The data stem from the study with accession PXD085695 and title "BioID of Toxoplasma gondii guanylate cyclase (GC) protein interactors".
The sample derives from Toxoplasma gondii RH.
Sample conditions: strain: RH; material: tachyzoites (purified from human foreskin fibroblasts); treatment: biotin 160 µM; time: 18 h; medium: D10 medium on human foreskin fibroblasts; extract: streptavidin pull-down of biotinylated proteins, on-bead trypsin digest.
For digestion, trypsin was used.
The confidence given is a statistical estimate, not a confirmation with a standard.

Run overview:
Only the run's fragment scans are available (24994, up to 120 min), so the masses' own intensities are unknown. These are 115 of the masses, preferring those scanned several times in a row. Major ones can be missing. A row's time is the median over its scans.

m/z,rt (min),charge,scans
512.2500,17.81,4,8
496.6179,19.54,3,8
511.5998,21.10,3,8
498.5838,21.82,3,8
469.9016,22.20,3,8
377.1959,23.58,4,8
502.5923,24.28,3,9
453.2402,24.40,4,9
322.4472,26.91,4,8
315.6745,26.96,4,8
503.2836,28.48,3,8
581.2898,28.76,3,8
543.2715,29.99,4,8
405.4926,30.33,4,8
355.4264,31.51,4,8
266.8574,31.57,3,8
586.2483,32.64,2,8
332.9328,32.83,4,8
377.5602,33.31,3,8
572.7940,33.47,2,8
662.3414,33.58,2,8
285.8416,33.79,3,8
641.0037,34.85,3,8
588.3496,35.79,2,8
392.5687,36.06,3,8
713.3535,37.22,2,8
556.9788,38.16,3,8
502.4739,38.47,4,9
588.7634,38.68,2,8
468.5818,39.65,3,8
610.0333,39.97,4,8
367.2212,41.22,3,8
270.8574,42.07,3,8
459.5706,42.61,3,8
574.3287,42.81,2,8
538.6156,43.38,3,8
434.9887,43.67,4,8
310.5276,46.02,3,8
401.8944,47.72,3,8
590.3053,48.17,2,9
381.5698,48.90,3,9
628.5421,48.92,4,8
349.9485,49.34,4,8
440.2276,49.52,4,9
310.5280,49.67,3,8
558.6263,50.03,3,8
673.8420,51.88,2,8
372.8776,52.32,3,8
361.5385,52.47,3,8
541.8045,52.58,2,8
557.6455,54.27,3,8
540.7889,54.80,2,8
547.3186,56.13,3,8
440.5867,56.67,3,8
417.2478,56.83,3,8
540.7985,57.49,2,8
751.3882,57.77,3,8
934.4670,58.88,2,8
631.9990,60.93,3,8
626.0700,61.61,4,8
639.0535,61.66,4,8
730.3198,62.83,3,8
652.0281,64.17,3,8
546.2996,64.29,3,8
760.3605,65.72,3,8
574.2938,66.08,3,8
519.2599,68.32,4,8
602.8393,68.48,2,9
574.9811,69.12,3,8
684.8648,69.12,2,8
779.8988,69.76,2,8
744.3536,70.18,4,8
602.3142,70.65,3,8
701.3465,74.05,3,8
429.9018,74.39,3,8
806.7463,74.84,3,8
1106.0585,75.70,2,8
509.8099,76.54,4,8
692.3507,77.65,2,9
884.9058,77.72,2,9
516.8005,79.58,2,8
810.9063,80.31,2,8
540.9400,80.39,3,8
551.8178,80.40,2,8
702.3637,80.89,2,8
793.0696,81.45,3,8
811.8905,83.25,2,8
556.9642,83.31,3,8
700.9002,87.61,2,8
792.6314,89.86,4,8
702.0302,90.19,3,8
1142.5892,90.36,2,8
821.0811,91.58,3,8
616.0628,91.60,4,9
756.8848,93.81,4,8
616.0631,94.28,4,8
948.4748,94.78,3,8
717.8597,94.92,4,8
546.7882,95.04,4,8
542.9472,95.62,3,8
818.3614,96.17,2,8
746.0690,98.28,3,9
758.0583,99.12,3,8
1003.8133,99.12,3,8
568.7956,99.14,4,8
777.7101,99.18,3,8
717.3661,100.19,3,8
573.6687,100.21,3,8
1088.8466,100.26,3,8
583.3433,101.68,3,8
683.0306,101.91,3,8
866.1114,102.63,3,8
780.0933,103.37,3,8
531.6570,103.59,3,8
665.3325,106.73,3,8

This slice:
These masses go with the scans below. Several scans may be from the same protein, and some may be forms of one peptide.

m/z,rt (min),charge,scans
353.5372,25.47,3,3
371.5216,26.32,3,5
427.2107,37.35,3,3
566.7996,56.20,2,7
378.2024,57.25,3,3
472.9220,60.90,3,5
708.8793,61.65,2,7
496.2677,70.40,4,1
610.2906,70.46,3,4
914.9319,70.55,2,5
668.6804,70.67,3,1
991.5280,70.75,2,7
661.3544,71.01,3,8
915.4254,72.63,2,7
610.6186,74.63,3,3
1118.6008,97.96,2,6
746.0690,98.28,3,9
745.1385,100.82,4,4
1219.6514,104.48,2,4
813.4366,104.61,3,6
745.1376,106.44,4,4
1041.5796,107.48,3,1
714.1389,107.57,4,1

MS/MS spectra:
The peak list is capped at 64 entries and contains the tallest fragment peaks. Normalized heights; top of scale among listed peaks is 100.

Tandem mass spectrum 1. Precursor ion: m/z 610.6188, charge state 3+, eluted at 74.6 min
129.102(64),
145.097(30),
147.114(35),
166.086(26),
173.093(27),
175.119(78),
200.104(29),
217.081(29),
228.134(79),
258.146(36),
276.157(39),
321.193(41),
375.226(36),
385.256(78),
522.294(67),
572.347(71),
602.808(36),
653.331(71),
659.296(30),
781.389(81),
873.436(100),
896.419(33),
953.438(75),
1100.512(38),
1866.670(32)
Sequence: ATSEAQAAFGN(+0.98)GAMFVEK (secure)
From: pyruvate carboxylase (TGRH88_026910, A0A7J6K8Z0)
Explained peaks:
ion	m/z
y1 +K	147.11
y2 +E	276.16
y3 +V	375.23
y4 +F	522.29
y5 +M	653.33
y7 +GA	781.39
y8 +N(+0.98)	896.42
y9 +G	953.44
y10 +F	1100.51
b2 +AT	173.09
b7	659.30
y1-H2O	129.10
y2-H2O	258.15
a2	145.10
int AQ	200.10
int SE	217.08

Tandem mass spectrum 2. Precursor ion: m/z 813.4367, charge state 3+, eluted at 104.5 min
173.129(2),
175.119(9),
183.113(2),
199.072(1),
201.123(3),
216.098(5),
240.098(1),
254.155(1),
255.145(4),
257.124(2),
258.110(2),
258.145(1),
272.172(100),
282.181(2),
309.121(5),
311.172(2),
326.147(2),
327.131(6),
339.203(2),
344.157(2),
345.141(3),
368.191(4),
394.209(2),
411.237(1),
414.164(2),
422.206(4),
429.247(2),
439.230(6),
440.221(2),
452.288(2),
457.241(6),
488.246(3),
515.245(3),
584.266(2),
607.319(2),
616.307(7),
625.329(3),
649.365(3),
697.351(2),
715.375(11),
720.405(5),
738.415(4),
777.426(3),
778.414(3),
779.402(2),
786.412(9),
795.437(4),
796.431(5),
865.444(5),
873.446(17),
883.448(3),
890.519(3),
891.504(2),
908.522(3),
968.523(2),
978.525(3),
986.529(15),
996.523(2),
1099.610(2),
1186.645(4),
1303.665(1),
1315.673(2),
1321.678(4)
Sequence: QGASLPALGLSQESILSAVQTDPR (secure)
From: pyruvate carboxylase (TGRH88_026910, A0A7J6K8Z0)
Explained peaks:
ion	m/z
y1 +R	175.12
y2 +P	272.17
y4 +TD	488.25
y5 +Q	616.31
y6 +V	715.38
y7 +A	786.41
y8 +S	873.45
y9 +L	986.53
y10 +I	1099.61
y11 +S	1186.65
b3 +QGA	257.12
b4 +S	344.16
b5 +L	457.24
b7 +PA	625.33
b8 +L	738.42
b9 +G	795.44
b10 +L	908.52
y2-NH3	255.15
y9-H2O	968.52
b3-NH3	240.10
b4-H2O	326.15
b4-NH3	327.13
b5-H2O	439.23
b7-H2O	607.32
b8-H2O	720.41
b9-H2O	777.43
b9-NH3	778.41
b10-H2O	890.52
b11-NH3	978.53
b14-H2O	1321.68
a5	429.25
int SL-CO	173.13
int SL-H2O	183.11
int SL	201.12
int SQ	216.10
int QE	258.11
int GLS	258.15
int LPA	282.18
int PALG	339.20
int SQE	345.14
int PALGL	452.29

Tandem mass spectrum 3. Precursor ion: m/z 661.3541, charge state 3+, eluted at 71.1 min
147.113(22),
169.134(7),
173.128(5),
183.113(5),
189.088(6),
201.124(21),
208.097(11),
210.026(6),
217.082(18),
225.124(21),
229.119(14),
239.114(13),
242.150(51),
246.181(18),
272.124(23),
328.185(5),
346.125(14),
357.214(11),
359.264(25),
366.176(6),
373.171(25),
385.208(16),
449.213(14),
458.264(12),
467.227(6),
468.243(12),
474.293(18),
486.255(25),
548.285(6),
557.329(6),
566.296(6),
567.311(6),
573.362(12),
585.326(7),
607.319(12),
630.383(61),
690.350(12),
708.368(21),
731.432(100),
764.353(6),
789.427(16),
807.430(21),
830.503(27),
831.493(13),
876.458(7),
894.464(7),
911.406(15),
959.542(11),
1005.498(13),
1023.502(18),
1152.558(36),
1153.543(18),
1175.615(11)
Sequence: LQVEHTVSEEVTGVDLVK (secure)
From: pyruvate carboxylase (TGRH88_026910, A0A7J6K8Z0)
Explained peaks:
ion	m/z
y1 +K	147.11
y2 +V	246.18
y3 +L	359.26
y4 +D	474.29
y5 +V	573.36
y6 +G	630.38
y7 +T	731.43
y8 +V	830.50
y9 +E	959.54
y11 +SE	1175.62
b2 +LQ	242.15
b5 +VEH	607.32
b6 +T	708.37
b7 +V	807.43
b8 +S	894.46
b9 +E	1023.50
b10 +E	1152.56
y7-H2O++	357.21
b2-NH3	225.12
b7-H2O	789.43
b8-H2O	876.46
b9-H2O	1005.50
int TV-CO	173.13
int TV-H2O	183.11
int SE-CO	189.09
int TV	201.12
int SE	217.08
int VE	229.12
int HT	239.11
int GVD	272.12
int VDL	328.19
int SEE	346.13
int VEH	366.18
int TGVD	373.17
int GVDL	385.21
int VEHT	467.23

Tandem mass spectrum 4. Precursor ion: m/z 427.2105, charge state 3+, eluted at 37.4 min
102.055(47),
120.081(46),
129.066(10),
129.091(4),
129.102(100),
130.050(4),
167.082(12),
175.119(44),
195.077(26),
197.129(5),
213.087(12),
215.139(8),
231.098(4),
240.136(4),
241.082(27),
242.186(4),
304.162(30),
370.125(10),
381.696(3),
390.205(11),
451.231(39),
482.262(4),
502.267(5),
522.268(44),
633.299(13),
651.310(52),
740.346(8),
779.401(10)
Sequence: EEELKEAFER (secure)
From: pyruvate carboxylase (TGRH88_026910, A0A7J6K8Z0)
Explained peaks:
ion	m/z
y1 +R	175.12
y2 +E	304.16
y3 +F	451.23
y4 +A	522.27
y5 +E	651.31
y6 +K	779.40
y6++	390.21
y5-H2O	633.30
y6-NH3++	381.70
y8-H2O++	502.27
b2-H2O	241.08
b3-H2O	370.13
b6-H2O	740.35
a1	102.06
a2	231.10
int LK	242.19
Imm-F	120.08

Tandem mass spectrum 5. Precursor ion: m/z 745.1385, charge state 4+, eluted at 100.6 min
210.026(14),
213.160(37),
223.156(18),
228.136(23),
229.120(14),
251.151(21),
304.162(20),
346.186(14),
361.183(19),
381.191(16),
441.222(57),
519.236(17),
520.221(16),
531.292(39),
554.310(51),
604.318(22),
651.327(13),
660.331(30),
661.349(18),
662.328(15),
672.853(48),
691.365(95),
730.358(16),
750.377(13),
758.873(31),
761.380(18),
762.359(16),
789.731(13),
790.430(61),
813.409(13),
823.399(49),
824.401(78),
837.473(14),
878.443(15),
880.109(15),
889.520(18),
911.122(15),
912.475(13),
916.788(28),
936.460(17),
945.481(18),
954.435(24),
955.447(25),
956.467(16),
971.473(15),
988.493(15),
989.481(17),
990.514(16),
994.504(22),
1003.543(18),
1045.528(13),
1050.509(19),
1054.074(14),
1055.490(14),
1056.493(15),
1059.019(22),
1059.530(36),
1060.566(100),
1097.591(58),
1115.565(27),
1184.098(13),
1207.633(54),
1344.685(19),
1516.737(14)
Sequence: LVQNGVHIEVQIMGDHFGNVVHLHER (secure)
From: pyruvate carboxylase (TGRH88_026910, A0A7J6K8Z0)
Explained peaks:
ion	m/z
y2 +ER	304.16
y3 +H	441.22
y4 +L	554.31
y5 +H	691.37
y5++	346.19
y6 +V	790.43
y8 +NV	1003.54
y9 +G	1060.57
y10 +F	1207.63
y10++	604.32
y11 +H	1344.69
y11++	672.85
y12++ +D	730.36
y13 +G	1516.74
y13++	758.87
y14++ +M	824.40
y17++ +VQI	994.50
y18++ +E	1059.02
y19++ +I	1115.57
y20++ +H	1184.10
y20+++	789.73
b2 +LV	213.16
y16-NH3++	936.46
y18-NH3++	1050.51
int HI-CO	223.16
int VQ	228.14
int EV	229.12
int HI	251.15

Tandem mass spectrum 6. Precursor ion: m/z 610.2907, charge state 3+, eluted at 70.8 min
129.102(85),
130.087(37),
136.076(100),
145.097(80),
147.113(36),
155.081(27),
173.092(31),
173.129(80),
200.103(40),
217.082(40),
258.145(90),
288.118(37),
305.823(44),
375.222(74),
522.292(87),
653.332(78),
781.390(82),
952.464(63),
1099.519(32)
Compared with scan 1, the neutral mass is about 0.98 Da lighter. Recurring here: scan 1's b2, y1, y3, y4, y5 and y7. Shifted by that mass: scan 1's y9 to 952.46, y10 to 1099.52.
Sequence: ATSEAQAAFGNGAMFVEK (probable)
From: pyruvate carboxylase (TGRH88_026910, A0A7J6K8Z0)
Explained peaks:
ion	m/z
y1 +K	147.11
y3 +VE	375.22
y4 +F	522.29
y5 +M	653.33
y7 +GA	781.39
y9 +GN	952.46
y10 +F	1099.52
b2 +AT	173.09
y1-H2O	129.10
y1-NH3	130.09
y2-H2O	258.15
b2-H2O	155.08
a2	145.10
int AQ	200.10
int SE	217.08
int SEA	288.12

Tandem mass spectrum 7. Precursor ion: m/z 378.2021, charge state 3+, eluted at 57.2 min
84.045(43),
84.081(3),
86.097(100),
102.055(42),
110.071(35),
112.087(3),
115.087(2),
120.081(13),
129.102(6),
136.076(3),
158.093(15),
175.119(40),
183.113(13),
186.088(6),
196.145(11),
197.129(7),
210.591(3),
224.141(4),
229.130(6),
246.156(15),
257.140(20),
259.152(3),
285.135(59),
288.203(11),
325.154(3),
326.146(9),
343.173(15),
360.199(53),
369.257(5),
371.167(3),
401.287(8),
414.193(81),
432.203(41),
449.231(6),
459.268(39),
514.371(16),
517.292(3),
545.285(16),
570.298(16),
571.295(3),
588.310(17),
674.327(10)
Sequence: HFFIEVNAR (secure)
From: pyruvate carboxylase (TGRH88_026910, A0A7J6K8Z0)
Explained peaks:
ion	m/z
y1 +R	175.12
y2 +A	246.16
y3 +N	360.20
y4 +V	459.27
y5 +E	588.31
b2 +HF	285.14
b3 +F	432.20
b4 +I	545.29
b5 +E	674.33
y1-NH3	158.09
y2-NH3	229.13
y3-NH3	343.17
y5-H2O	570.30
b3-H2O	414.19
a2	257.14
a4	517.29
int NA	186.09
Imm-E-H2O	84.05
Imm-L/I	86.10
Imm-E	102.06
Imm-H	110.07
Imm-R-NH3	112.09
Imm-F	120.08

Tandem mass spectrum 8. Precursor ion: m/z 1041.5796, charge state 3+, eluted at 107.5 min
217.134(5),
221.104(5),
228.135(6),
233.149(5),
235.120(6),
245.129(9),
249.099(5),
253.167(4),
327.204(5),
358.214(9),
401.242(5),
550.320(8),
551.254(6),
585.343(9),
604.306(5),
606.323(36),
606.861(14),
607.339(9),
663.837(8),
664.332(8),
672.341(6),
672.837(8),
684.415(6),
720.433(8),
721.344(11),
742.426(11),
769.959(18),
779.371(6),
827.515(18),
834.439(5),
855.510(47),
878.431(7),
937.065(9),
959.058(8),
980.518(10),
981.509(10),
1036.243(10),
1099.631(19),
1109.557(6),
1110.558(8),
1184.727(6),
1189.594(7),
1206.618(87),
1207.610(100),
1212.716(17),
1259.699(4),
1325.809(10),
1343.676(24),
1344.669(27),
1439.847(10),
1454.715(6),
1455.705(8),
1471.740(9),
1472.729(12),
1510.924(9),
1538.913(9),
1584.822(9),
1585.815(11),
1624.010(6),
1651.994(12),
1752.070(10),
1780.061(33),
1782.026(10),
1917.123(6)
Sequence: IRGVTTNIPFILNVLQHPEFLNGTATTR (probable)
From: pyruvate carboxylase (TGRH88_026910, A0A7J6K8Z0)
Explained peaks:
ion	m/z
y6	606.32
y9 +FLN	980.52
y10 +E	1109.56
y11 +P	1206.62
y12 +H	1343.68
y12++	672.34
y13 +Q	1471.74
y14 +L	1584.82
b7	742.43
b8 +I	855.51
b10 +PF	1099.63
b10++	550.32
b11 +I	1212.72
b11++	606.86
b12 +L	1325.81
b13 +N	1439.85
b13++	720.43
b14 +V	1538.91
b14++	769.96
b15 +L	1651.99
b16 +Q	1780.06
b17 +H	1917.12
b17++	959.06
y11-NH3	1189.59
y12-NH3++	663.84
y13-NH3	1454.72
b2-NH3	253.17
a8	827.52
a11	1184.73
a14	1510.92
a15	1624.01
a16	1752.07
int PF-CO	217.13
int NI	228.14
int HP	235.12
int PF	245.13
int LNV	327.20
int IPF	358.21
int PFILN	585.34
int PFILNV	684.42
y12++ 13C	672.84
y10 13C	1110.56
y12 13C	1344.67
y14 13C	1585.82

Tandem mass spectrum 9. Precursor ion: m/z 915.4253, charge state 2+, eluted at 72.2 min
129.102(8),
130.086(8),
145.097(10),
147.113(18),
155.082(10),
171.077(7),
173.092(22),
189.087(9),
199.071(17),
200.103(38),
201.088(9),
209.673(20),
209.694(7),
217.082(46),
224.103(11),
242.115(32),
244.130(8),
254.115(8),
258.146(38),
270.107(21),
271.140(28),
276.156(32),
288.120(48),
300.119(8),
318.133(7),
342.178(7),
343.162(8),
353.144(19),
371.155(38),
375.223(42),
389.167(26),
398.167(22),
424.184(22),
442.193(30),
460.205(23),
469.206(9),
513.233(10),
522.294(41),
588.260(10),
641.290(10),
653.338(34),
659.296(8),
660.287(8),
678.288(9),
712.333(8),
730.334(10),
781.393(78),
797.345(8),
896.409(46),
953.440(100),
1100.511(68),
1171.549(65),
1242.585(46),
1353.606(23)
The same neutral mass as scan 1, at another charge, but 2 min earlier. Recurring here: scan 1's y2, y3, y4, y5, y7, y8, y9 and y10.
Sequence: ATSEAQAAFGN(+0.98)GAMFVEK (secure)
From: pyruvate carboxylase (TGRH88_026910, A0A7J6K8Z0)
Explained peaks:
ion	m/z
y1 +K	147.11
y2 +E	276.16
y3 +V	375.22
y4 +F	522.29
y5 +M	653.34
y7 +GA	781.39
y8 +N(+0.98)	896.41
y9 +G	953.44
y10 +F	1100.51
y11 +A	1171.55
y12 +A	1242.59
b2 +AT	173.09
b4 +SE	389.17
b5 +A	460.21
b6 +Q	588.26
b7 +A	659.30
b8 +A	730.33
y1-H2O	129.10
y1-NH3	130.09
y2-H2O	258.15
y13-NH3	1353.61
b2-H2O	155.08
b3-H2O	242.12
b4-H2O	371.16
b5-H2O	442.19
b7-H2O	641.29
b8-H2O	712.33
a2	145.10
int TS-H2O	171.08
int TS	189.09
int SE-H2O	199.07
int AQ	200.10
int EA	201.09
int SE	217.08
int SEA-H2O	270.11
int AQA	271.14
int SEA	288.12
int AQAA	342.18

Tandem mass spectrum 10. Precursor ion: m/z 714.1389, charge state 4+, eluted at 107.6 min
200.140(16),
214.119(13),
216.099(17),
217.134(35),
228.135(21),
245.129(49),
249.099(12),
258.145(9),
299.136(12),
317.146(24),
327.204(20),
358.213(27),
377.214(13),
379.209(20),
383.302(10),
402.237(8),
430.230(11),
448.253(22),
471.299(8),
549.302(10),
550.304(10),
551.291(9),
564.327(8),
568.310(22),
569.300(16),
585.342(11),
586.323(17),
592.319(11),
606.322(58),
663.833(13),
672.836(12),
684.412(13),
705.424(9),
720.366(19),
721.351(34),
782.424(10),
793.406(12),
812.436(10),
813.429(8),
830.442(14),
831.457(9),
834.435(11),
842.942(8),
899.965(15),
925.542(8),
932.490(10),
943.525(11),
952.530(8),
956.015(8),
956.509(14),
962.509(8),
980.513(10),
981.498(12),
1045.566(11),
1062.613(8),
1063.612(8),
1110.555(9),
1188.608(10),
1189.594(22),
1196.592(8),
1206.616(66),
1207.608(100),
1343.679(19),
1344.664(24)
Relative to scan 8, this peptide measures about 269.19 Da lighter. The peaks in common include scan 8's y6, y9, y11 and y12. Shifted by that mass: that scan's b8 to 586.32 (b6 here), b10 to 830.44 (b8 here), b11 to 943.53 (b9 here).
Sequence: GVTTNIPFILNVLQHPEFLNGTATTR (probable)
From: pyruvate carboxylase (TGRH88_026910, A0A7J6K8Z0)
Explained peaks:
ion	m/z
y3 +TTR	377.21
y4 +A	448.25
y5 +T	549.30
y6 +G	606.32
y7 +N	720.37
y9 +FL	980.51
y11 +PE	1206.62
y12 +H	1343.68
y17++	956.02
b3 +GVT	258.15
b6 +TNI	586.32
b8 +PF	830.44
b9 +I	943.53
y9-H2O	962.51
y11-H2O	1188.61
y11-NH3	1189.59
y12-NH3++	663.83
b6-H2O	568.31
b6-NH3	569.30
b8-H2O	812.44
int TTN-H2O	299.14
int TTN	317.15
int LNV	327.20
int IPF	358.21
int LQH	379.21
int TTNI	430.23
int IPFI	471.30
int PFILN	585.34
int PFILNV	684.41
y17++ 13C	956.51

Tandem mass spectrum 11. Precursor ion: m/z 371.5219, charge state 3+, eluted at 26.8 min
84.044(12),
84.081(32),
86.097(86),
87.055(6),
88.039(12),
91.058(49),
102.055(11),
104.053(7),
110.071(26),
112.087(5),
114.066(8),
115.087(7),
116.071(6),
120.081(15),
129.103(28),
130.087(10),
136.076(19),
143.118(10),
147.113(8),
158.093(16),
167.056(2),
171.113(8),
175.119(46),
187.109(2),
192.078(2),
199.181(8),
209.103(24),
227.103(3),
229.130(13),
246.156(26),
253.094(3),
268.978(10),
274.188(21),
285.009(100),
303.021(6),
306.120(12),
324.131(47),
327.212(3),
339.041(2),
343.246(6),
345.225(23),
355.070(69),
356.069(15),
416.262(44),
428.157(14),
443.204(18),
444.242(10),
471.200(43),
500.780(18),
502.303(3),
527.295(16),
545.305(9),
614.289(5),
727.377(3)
Sequence: AHDFPEAVAR (secure)
From: pyruvate carboxylase (TGRH88_026910, A0A7J6K8Z0)
Explained peaks:
ion	m/z
y1 +R	175.12
y2 +A	246.16
y3 +V	345.23
y4 +A	416.26
y5 +E	545.31
b2 +AH	209.10
b3 +D	324.13
b4 +F	471.20
y1-NH3	158.09
y2-NH3	229.13
y3-H2O	327.21
y5-H2O	527.30
b3-H2O	306.12
a4	443.20
Imm-E-H2O	84.04
Imm-D	88.04
Imm-E	102.06
Imm-H	110.07
Imm-R-NH3	112.09
Imm-F	120.08

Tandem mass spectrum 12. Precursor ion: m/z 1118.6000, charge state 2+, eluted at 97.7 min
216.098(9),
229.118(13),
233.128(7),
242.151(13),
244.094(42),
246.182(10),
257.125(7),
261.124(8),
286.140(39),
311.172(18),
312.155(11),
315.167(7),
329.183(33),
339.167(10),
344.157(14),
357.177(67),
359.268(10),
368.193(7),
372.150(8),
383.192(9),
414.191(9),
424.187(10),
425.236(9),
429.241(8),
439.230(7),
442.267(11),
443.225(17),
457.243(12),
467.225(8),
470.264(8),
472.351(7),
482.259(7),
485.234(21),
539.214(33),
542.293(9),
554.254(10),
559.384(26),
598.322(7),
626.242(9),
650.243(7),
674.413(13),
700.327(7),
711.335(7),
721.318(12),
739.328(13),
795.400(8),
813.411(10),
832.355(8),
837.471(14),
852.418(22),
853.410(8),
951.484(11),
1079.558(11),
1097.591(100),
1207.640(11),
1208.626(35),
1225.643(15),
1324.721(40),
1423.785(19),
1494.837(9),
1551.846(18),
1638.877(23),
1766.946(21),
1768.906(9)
Sequence: LDGAIGASGAVVQPYYDSLLVK (secure)
From: pyruvate carboxylase (TGRH88_026910, A0A7J6K8Z0)
Explained peaks:
ion	m/z
y2 +VK	246.18
y3 +L	359.27
y4 +L	472.35
y5 +S	559.38
y6 +D	674.41
y7 +Y	837.47
y9 +PY	1097.59
y10 +Q	1225.64
y11 +V	1324.72
y12 +V	1423.79
y13 +A	1494.84
y14 +G	1551.85
y15 +S	1638.88
y17 +GA	1766.95
b2 +LD	229.12
b3 +G	286.14
b4 +A	357.18
b5 +I	470.26
b7 +GA	598.32
b10 +SGA	813.41
y10-H2O	1207.64
y10-NH3	1208.63
b4-H2O	339.17
b10-H2O	795.40
a4	329.18
a5	442.27
int GAS	216.10
int PY-CO	233.13
int GAI	242.15
int DGA	244.09
int PY	261.12
int SGAV	315.17
int PYY	424.19
int PYYD	539.21
int PYYDSL	739.33

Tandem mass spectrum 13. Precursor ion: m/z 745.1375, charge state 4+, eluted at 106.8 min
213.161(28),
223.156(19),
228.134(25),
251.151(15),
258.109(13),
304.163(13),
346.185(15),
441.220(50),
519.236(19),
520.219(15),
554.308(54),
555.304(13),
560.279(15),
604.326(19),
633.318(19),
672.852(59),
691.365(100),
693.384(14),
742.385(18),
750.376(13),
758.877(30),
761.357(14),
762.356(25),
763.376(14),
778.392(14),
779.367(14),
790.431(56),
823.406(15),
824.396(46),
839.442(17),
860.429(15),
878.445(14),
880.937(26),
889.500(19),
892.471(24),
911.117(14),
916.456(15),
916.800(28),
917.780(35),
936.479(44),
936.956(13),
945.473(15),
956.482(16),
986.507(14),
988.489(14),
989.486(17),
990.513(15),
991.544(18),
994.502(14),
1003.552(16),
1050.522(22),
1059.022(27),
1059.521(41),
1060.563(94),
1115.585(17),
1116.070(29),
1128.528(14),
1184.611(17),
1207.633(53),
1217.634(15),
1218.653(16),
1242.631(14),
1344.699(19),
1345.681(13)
Same precursor as scan 5, but 6 min later. Shared peaks include scan 5's y10, y10++, y11, y11++, y13++, y14++, y17++ and y18++.
Sequence: LVQNGVHIEVQIMGDHFGNVVHLHER (secure)
From: pyruvate carboxylase (TGRH88_026910, A0A7J6K8Z0)
Explained peaks:
ion	m/z
y2 +ER	304.16
y3 +H	441.22
y4 +L	554.31
y5 +H	691.37
y5++	346.19
y6 +V	790.43
y7 +V	889.50
y8 +N	1003.55
y9 +G	1060.56
y10 +F	1207.63
y10++	604.33
y11 +H	1344.70
y11++	672.85
y13++ +GD	758.88
y14++ +M	824.40
y15++ +I	880.94
y17++ +VQ	994.50
y18++ +E	1059.02
b2 +LV	213.16
y8-NH3	986.51
y18-NH3++	1050.52
int HI-CO	223.16
int VQ	228.13
int HI	251.15
y18++ 13C	1059.52

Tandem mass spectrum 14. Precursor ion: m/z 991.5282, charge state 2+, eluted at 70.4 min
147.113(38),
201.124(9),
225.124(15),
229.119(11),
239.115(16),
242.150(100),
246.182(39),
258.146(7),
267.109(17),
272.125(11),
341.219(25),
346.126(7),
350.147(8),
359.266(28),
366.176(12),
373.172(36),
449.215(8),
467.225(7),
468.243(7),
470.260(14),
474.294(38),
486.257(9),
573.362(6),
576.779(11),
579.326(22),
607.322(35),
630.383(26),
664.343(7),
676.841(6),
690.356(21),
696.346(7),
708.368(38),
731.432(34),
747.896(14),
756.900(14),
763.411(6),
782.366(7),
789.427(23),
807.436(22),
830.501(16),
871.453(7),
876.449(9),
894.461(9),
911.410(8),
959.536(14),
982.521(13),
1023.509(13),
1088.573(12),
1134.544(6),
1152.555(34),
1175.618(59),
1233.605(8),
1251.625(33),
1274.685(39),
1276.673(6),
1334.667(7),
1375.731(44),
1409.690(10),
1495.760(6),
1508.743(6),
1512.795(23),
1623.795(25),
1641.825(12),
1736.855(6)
Same neutral mass as scan 3, in a different charge state. The peaks in common include that scan's y3, y4, y5, y6, y7, y8, y9 and y11.
Sequence: LQVEHTVSEEVTGVDLVK (secure)
From: pyruvate carboxylase (TGRH88_026910, A0A7J6K8Z0)
Explained peaks:
ion	m/z
y1 +K	147.11
y2 +V	246.18
y3 +L	359.27
y4 +D	474.29
y5 +V	573.36
y6 +G	630.38
y7 +T	731.43
y8 +V	830.50
y9 +E	959.54
y10 +E	1088.57
y11 +S	1175.62
y12 +V	1274.69
y13 +T	1375.73
y14 +H	1512.80
y14++	756.90
y15 +E	1641.83
b2 +LQ	242.15
b3 +V	341.22
b4 +E	470.26
b5 +H	607.32
b6 +T	708.37
b7 +V	807.44
b8 +S	894.46
b9 +E	1023.51
b10 +E	1152.56
b10++	576.78
b11 +V	1251.63
b12++ +T	676.84
b13 +G	1409.69
b14 +V	1508.74
b15 +D	1623.80
b16 +L	1736.86
y14-NH3	1495.76
y14-H2O++	747.90
b2-NH3	225.12
b6-H2O	690.36
b7-H2O	789.43
b8-H2O	876.45
b10-H2O	1134.54
b11-H2O	1233.61
b12-H2O	1334.67
b13-H2O++	696.35
a5	579.33
p-H2O++	982.52
int TV	201.12
int VE	229.12
int HT	239.12
int VTG	258.15
int EH	267.11
int GVD	272.13
int SEE	346.13
int VEH	366.18
int TGVD	373.17
int VEHT	467.23

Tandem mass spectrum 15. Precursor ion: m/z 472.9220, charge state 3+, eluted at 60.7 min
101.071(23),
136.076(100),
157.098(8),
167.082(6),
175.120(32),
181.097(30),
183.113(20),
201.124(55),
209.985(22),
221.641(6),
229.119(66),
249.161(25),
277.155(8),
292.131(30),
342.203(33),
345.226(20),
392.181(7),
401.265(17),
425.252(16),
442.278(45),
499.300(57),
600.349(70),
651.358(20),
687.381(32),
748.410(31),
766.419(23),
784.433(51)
Sequence: IDLYQPSTGPGIR (secure)
From: pyruvate carboxylase (TGRH88_026910, A0A7J6K8Z0)
Explained peaks:
ion	m/z
y1 +R	175.12
y3 +GI	345.23
y4 +P	442.28
y4++	221.64
y5 +G	499.30
y6 +T	600.35
y7 +S	687.38
y8 +P	784.43
b2 +ID	229.12
b3 +L	342.20
y4-NH3	425.25
y8-H2O	766.42
a2	201.12
int LY-CO	249.16
int LY	277.16
int YQ	292.13
int DLY	392.18
Imm-Q	101.07
Imm-Y	136.08

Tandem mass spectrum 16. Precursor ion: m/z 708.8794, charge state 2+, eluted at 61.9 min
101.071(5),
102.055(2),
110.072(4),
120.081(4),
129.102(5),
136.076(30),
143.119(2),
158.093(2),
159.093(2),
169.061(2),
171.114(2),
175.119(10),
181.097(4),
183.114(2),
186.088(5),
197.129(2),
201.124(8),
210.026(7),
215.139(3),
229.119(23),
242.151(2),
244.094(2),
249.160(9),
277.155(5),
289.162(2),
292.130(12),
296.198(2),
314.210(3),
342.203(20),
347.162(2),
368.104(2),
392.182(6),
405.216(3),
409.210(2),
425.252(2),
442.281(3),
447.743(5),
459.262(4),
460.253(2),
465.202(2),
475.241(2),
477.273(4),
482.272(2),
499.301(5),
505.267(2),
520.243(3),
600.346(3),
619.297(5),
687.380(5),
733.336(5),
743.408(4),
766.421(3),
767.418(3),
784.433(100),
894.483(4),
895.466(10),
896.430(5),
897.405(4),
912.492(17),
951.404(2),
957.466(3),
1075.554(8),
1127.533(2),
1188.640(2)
The same neutral mass as scan 15, at another charge. Recurring here: scan 15's b2, b3, y1, y4, y5, y6, y7 and y8.
Sequence: IDLYQPSTGPGIR (secure)
From: pyruvate carboxylase (TGRH88_026910, A0A7J6K8Z0)
Explained peaks:
ion	m/z
y1 +R	175.12
y4 +PGI	442.28
y5 +G	499.30
y6 +T	600.35
y7 +S	687.38
y8 +P	784.43
y9 +Q	912.49
y10 +Y	1075.55
y11 +L	1188.64
b2 +ID	229.12
b3 +L	342.20
b4 +Y	505.27
y1-NH3	158.09
y4-NH3	425.25
y5-NH3	482.27
y8-H2O	766.42
y9-H2O	894.48
y9-NH3	895.47
y9-H2O++	447.74
b9-H2O	957.47
a2	201.12
a3	314.21
a4	477.27
int GI-CO	143.12
int GI	171.11
int LY-CO	249.16
int LY	277.16
int YQ	292.13
int DLY	392.18
int LYQ	405.22
int DLYQ	520.24
Imm-Q	101.07
Imm-Y	136.08

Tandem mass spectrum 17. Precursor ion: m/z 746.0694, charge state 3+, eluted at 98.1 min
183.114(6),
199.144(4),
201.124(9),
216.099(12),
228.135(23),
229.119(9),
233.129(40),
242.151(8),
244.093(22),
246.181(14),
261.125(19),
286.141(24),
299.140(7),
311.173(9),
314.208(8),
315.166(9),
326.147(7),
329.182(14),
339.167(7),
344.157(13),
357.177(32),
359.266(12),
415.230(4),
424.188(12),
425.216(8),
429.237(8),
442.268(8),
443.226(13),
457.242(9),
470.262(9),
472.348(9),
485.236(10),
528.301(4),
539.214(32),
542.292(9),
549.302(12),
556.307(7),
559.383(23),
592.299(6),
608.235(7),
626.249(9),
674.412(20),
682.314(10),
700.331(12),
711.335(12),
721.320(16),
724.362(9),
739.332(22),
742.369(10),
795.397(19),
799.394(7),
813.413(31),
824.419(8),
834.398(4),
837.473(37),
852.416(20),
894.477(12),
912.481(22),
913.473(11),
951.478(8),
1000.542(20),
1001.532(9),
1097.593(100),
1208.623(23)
The same neutral mass as scan 12, at another charge and at about the same time. Shared peaks include scan 12's b10, y2, y3, y4, y5, y6, y7 and y9.
Sequence: LDGAIGASGAVVQPYYDSLLVK (secure)
From: pyruvate carboxylase (TGRH88_026910, A0A7J6K8Z0)
Explained peaks:
ion	m/z
y2 +VK	246.18
y3 +L	359.27
y4 +L	472.35
y5 +S	559.38
y6 +D	674.41
y7 +Y	837.47
y8 +Y	1000.54
y9 +P	1097.59
y9++	549.30
b2 +LD	229.12
b3 +G	286.14
b4 +A	357.18
b5 +I	470.26
b9	742.37
b10 +A	813.41
b11 +V	912.48
y10-NH3	1208.62
b4-H2O	339.17
b9-H2O	724.36
b10-H2O	795.40
b11-H2O	894.48
a2	201.12
a4	329.18
a5	442.27
int VV	199.14
int GAS	216.10
int VQ	228.14
int PY-CO	233.13
int GAI	242.15
int DGA	244.09
int PY	261.13
int SLL	314.21
int SGAV	315.17
int PYY	424.19
int DSLL	429.24
int PYYD	539.21
int PYYDS	626.25
int PYYDSL	739.33

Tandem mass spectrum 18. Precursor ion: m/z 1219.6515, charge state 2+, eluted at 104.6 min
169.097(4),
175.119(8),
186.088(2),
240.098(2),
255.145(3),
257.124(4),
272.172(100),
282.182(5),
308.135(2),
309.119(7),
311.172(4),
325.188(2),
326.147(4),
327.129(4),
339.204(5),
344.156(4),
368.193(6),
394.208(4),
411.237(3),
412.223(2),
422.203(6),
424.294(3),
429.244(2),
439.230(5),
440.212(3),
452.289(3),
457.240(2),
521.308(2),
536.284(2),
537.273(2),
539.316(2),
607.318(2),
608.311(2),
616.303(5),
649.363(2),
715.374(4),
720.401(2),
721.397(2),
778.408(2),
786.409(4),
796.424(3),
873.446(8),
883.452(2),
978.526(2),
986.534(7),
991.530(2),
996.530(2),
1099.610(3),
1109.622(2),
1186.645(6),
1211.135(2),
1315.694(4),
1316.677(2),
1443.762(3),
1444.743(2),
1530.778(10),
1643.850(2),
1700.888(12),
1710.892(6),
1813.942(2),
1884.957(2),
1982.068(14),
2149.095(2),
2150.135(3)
The same neutral mass as scan 2, in a different charge state and at about the same time. Recurring here: that scan's y2, y5, y6, y7, y8, y9, y10 and y11.
Sequence: QGASLPALGLSQESILSAVQTDPR (secure)
From: pyruvate carboxylase (TGRH88_026910, A0A7J6K8Z0)
Explained peaks:
ion	m/z
y1 +R	175.12
y2 +P	272.17
y5 +QTD	616.30
y6 +V	715.37
y7 +A	786.41
y8 +S	873.45
y9 +L	986.53
y10 +I	1099.61
y11 +S	1186.65
y12 +E	1315.69
y13 +Q	1443.76
y14 +S	1530.78
y15 +L	1643.85
y16 +G	1700.89
y19 +PAL	1982.07
y19++	991.53
b2 +QG	186.09
b3 +A	257.12
b4 +S	344.16
b5 +L	457.24
y2-NH3	255.15
b3-NH3	240.10
b4-H2O	326.15
b4-NH3	327.13
b5-H2O	439.23
b5-NH3	440.21
b6-H2O	536.28
b6-NH3	537.27
b7-H2O	607.32
b7-NH3	608.31
b8-H2O	720.40
b8-NH3	721.40
b9-NH3	778.41
b11-NH3	978.53
b22-H2O	2149.10
a5	429.24
p-NH3++	1211.14
int PA	169.10
int LPA	282.18
int PALG	339.20
int PALGL	452.29
int PALGLS	539.32

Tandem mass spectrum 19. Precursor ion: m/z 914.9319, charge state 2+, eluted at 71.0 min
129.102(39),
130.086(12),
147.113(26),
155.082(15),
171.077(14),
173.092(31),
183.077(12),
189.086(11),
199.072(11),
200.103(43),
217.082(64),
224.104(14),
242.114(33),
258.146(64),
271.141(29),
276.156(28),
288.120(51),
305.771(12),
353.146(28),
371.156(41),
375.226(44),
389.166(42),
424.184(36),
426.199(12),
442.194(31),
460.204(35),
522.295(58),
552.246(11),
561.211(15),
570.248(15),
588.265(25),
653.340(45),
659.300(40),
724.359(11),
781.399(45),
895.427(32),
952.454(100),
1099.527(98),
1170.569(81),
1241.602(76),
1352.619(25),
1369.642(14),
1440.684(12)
Same neutral mass as scan 6, at another charge and at about the same time. Shared peaks include scan 6's b2, y1, y3, y4, y5, y7, y9 and y10.
Sequence: ATSEAQAAFGNGAMFVEK (secure)
From: pyruvate carboxylase (TGRH88_026910, A0A7J6K8Z0)
Explained peaks:
ion	m/z
y1 +K	147.11
y2 +E	276.16
y3 +V	375.23
y4 +F	522.30
y5 +M	653.34
y6 +A	724.36
y7 +G	781.40
y8 +N	895.43
y9 +G	952.45
y10 +F	1099.53
y11 +A	1170.57
y12 +A	1241.60
y13 +Q	1369.64
y14 +A	1440.68
b2 +AT	173.09
b4 +SE	389.17
b5 +A	460.20
b6 +Q	588.27
b7 +A	659.30
y1-H2O	129.10
y1-NH3	130.09
y2-H2O	258.15
y13-NH3	1352.62
b2-H2O	155.08
b3-H2O	242.11
b4-H2O	371.16
b5-H2O	442.19
b6-H2O	570.25
int TS-H2O	171.08
int TS	189.09
int SE-H2O	199.07
int AQ	200.10
int SE	217.08
int AQA	271.14
int SEA	288.12

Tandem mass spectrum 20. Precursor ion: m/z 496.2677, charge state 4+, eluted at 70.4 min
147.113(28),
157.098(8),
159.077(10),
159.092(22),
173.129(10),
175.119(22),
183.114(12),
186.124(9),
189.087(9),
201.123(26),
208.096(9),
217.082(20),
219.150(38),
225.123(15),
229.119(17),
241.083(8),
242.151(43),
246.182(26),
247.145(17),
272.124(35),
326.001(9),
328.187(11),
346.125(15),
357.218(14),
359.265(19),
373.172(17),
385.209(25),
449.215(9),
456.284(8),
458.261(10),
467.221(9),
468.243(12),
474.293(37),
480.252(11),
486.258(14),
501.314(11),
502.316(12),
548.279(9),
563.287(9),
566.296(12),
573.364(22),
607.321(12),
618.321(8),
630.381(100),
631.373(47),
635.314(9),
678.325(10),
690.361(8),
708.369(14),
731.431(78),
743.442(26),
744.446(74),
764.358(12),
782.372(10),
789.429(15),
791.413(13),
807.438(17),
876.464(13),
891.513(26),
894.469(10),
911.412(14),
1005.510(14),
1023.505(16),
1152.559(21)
The same neutral mass as scan 14, at another charge and at about the same time. The peaks in common include that scan's b10, y1, y2, y3, y4, y5, y6 and y7.
Sequence: LQVEHTVSEEVTGVDLVK (secure)
From: pyruvate carboxylase (TGRH88_026910, A0A7J6K8Z0)
Explained peaks:
ion	m/z
y1 +K	147.11
y2 +V	246.18
y3 +L	359.27
y4 +D	474.29
y5 +V	573.36
y6 +G	630.38
y7 +T	731.43
b2 +LQ	242.15
b5 +VEH	607.32
b6 +T	708.37
b7 +V	807.44
b8 +S	894.47
b9 +E	1023.51
b10 +E	1152.56
y4-H2O	456.28
y7-H2O++	357.22
b2-NH3	225.12
b6-H2O	690.36
b7-H2O	789.43
b8-H2O	876.46
b9-H2O	1005.51
int GV	157.10
int TG	159.08
int TV-CO	173.13
int TV-H2O	183.11
int SE-CO	189.09
int TV	201.12
int SE	217.08
int VE	229.12
int GVD	272.12
int VDL	328.19
int SEE	346.13
int TGVD	373.17
int GVDL	385.21

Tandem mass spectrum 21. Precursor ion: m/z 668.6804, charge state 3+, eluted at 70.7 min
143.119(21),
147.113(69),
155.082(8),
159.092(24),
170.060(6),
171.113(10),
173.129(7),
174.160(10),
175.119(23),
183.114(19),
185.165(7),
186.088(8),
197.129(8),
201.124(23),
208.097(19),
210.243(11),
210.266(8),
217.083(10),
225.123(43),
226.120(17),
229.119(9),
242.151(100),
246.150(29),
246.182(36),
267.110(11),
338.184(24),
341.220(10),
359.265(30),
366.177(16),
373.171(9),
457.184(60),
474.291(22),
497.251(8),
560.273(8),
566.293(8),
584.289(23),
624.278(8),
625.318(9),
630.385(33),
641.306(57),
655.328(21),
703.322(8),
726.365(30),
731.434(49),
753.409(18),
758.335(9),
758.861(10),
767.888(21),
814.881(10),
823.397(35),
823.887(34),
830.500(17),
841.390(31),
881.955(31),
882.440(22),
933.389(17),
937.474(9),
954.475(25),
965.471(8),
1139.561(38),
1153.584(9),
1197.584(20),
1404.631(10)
Against scan 14, this peptide measures about 21.98 Da heavier. Shared peaks include that scan's b3, y1, y2, y3, y4, y6, y7 and y8. Shifted by that mass, divided by the ion's charge: scan 14's y11 to 1197.58, y14++ to 767.89.
Sequence: LQVEHTVSEEVTGVDLVK with a sodium ion in place of a proton (+21.982 Da); the site is not settled (probable)
From: pyruvate carboxylase (TGRH88_026910, A0A7J6K8Z0)
Explained peaks:
ion	m/z
y1 +K	147.11
y2 +V	246.18
y3 +L	359.27
y4 +D	474.29
y6 +GV	630.39
y7 +T	731.43
y8 +V	830.50
y11 +SE(+21.98)E	1197.58
y14++ +HTV	767.89
y16++ +VE	881.96
b2 +LQ	242.15
b3 +V	341.22
b15++	823.40
y15-NH3++	823.89
y17-NH3++	937.47
b2-NH3	225.12
b15-NH3++	814.88
int TV-CO	173.13
int TV-H2O	183.11
int TV	201.12
int VE	229.12
int EH	267.11
int HTV	338.18
int VEH	366.18
int TGVD	373.17

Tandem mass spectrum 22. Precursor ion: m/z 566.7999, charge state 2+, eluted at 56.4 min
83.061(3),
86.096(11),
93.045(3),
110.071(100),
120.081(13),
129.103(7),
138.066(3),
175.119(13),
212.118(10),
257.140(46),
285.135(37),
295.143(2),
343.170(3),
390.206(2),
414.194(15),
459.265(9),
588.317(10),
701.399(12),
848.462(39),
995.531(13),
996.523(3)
Same neutral mass as scan 7, at another charge. Recurring here: scan 7's b2, y1, y4 and y5.
Sequence: HFFIEVNAR (secure)
From: pyruvate carboxylase (TGRH88_026910, A0A7J6K8Z0)
Explained peaks:
ion	m/z
y1 +R	175.12
y4 +VNA	459.27
y5 +E	588.32
y6 +I	701.40
y7 +F	848.46
y8 +F	995.53
b2 +HF	285.14
y3-NH3	343.17
b3-H2O	414.19
a2	257.14
int FF	295.14
int FIE	390.21
Imm-L/I	86.10
Imm-H	110.07
Imm-F	120.08

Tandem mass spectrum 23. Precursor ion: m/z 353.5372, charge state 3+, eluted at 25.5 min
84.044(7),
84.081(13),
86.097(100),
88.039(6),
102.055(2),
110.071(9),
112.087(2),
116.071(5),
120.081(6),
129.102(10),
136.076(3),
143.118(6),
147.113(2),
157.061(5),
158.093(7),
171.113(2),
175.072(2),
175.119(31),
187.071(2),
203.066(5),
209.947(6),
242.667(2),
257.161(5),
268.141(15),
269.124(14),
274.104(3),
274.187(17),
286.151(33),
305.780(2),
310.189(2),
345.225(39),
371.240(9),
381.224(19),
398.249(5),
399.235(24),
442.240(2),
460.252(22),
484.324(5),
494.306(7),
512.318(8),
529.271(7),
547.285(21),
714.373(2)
Sequence: ERILSDAVR (secure)
From: pyruvate carboxylase (TGRH88_026910, A0A7J6K8Z0)
Explained peaks:
ion	m/z
y1 +R	175.12
y2 +V	274.19
y3 +A	345.23
y4 +D	460.25
y5 +S	547.29
b2 +ER	286.15
b3 +I	399.24
b4 +L	512.32
b6 +SD	714.37
y1-NH3	158.09
y2-NH3	257.16
y4-H2O	442.24
y5-H2O	529.27
b2-H2O	268.14
b2-NH3	269.12
b3-H2O	381.22
b4-H2O	494.31
a1	102.06
a3	371.24
a4	484.32
int AV-CO	143.12
int AV	171.11
int SD-CO	175.07
int DA	187.07
int SD	203.07
int SDA	274.10
Imm-E-H2O	84.04
Imm-L/I	86.10
Imm-D	88.04
Imm-R-NH3	112.09

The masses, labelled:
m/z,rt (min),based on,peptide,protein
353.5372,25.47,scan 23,ERILSDAVR,pyruvate carboxylase (A0A7J6K8Z0)
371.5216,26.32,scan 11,AHDFPEAVAR,pyruvate carboxylase (A0A7J6K8Z0)
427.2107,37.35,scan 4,EEELKEAFER,pyruvate carboxylase (A0A7J6K8Z0)
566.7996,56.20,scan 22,HFFIEVNAR,pyruvate carboxylase (A0A7J6K8Z0)
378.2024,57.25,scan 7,HFFIEVNAR,pyruvate carboxylase (A0A7J6K8Z0)
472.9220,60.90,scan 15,IDLYQPSTGPGIR,pyruvate carboxylase (A0A7J6K8Z0)
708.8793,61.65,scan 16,IDLYQPSTGPGIR,pyruvate carboxylase (A0A7J6K8Z0)
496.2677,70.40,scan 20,LQVEHTVSEEVTGVDLVK,pyruvate carboxylase (A0A7J6K8Z0)
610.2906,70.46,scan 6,ATSEAQAAFGNGAMFVEK,pyruvate carboxylase (A0A7J6K8Z0)
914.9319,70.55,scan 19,ATSEAQAAFGNGAMFVEK,pyruvate carboxylase (A0A7J6K8Z0)
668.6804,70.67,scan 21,LQVEHTVSEEVTGVDLVK with a sodium ion in place of a proton (+21.982 Da) (unlocalised),pyruvate carboxylase (A0A7J6K8Z0)
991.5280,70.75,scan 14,LQVEHTVSEEVTGVDLVK,pyruvate carboxylase (A0A7J6K8Z0)
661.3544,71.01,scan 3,LQVEHTVSEEVTGVDLVK,pyruvate carboxylase (A0A7J6K8Z0)
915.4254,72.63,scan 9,ATSEAQAAFGN(+0.98)GAMFVEK,pyruvate carboxylase (A0A7J6K8Z0)
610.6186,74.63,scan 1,ATSEAQAAFGN(+0.98)GAMFVEK,pyruvate carboxylase (A0A7J6K8Z0)
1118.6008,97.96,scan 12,LDGAIGASGAVVQPYYDSLLVK,pyruvate carboxylase (A0A7J6K8Z0)
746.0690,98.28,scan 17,LDGAIGASGAVVQPYYDSLLVK,pyruvate carboxylase (A0A7J6K8Z0)
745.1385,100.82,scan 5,LVQNGVHIEVQIMGDHFGNVVHLHER,pyruvate carboxylase (A0A7J6K8Z0)
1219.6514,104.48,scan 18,QGASLPALGLSQESILSAVQTDPR,pyruvate carboxylase (A0A7J6K8Z0)
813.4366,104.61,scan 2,QGASLPALGLSQESILSAVQTDPR,pyruvate carboxylase (A0A7J6K8Z0)
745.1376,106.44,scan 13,LVQNGVHIEVQIMGDHFGNVVHLHER,pyruvate carboxylase (A0A7J6K8Z0)
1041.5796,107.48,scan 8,IRGVTTNIPFILNVLQHPEFLNGTATTR,pyruvate carboxylase (A0A7J6K8Z0)
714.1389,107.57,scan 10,GVTTNIPFILNVLQHPEFLNGTATTR,pyruvate carboxylase (A0A7J6K8Z0)

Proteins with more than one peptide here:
- Scans 1, 2, 3, 4, 5, 6, 7, 8, 9, 10, 11, 12, 13, 14, 15, 16, 17, 18, 19, 20, 21, 22 and 23: 12 peptides of pyruvate carboxylase (TGRH88_026910, A0A7J6K8Z0). These scans cover residues 383-436, 462-470, 492-518, 525-548, 577-611, 616-625 and 635-662 of its 1391 residues.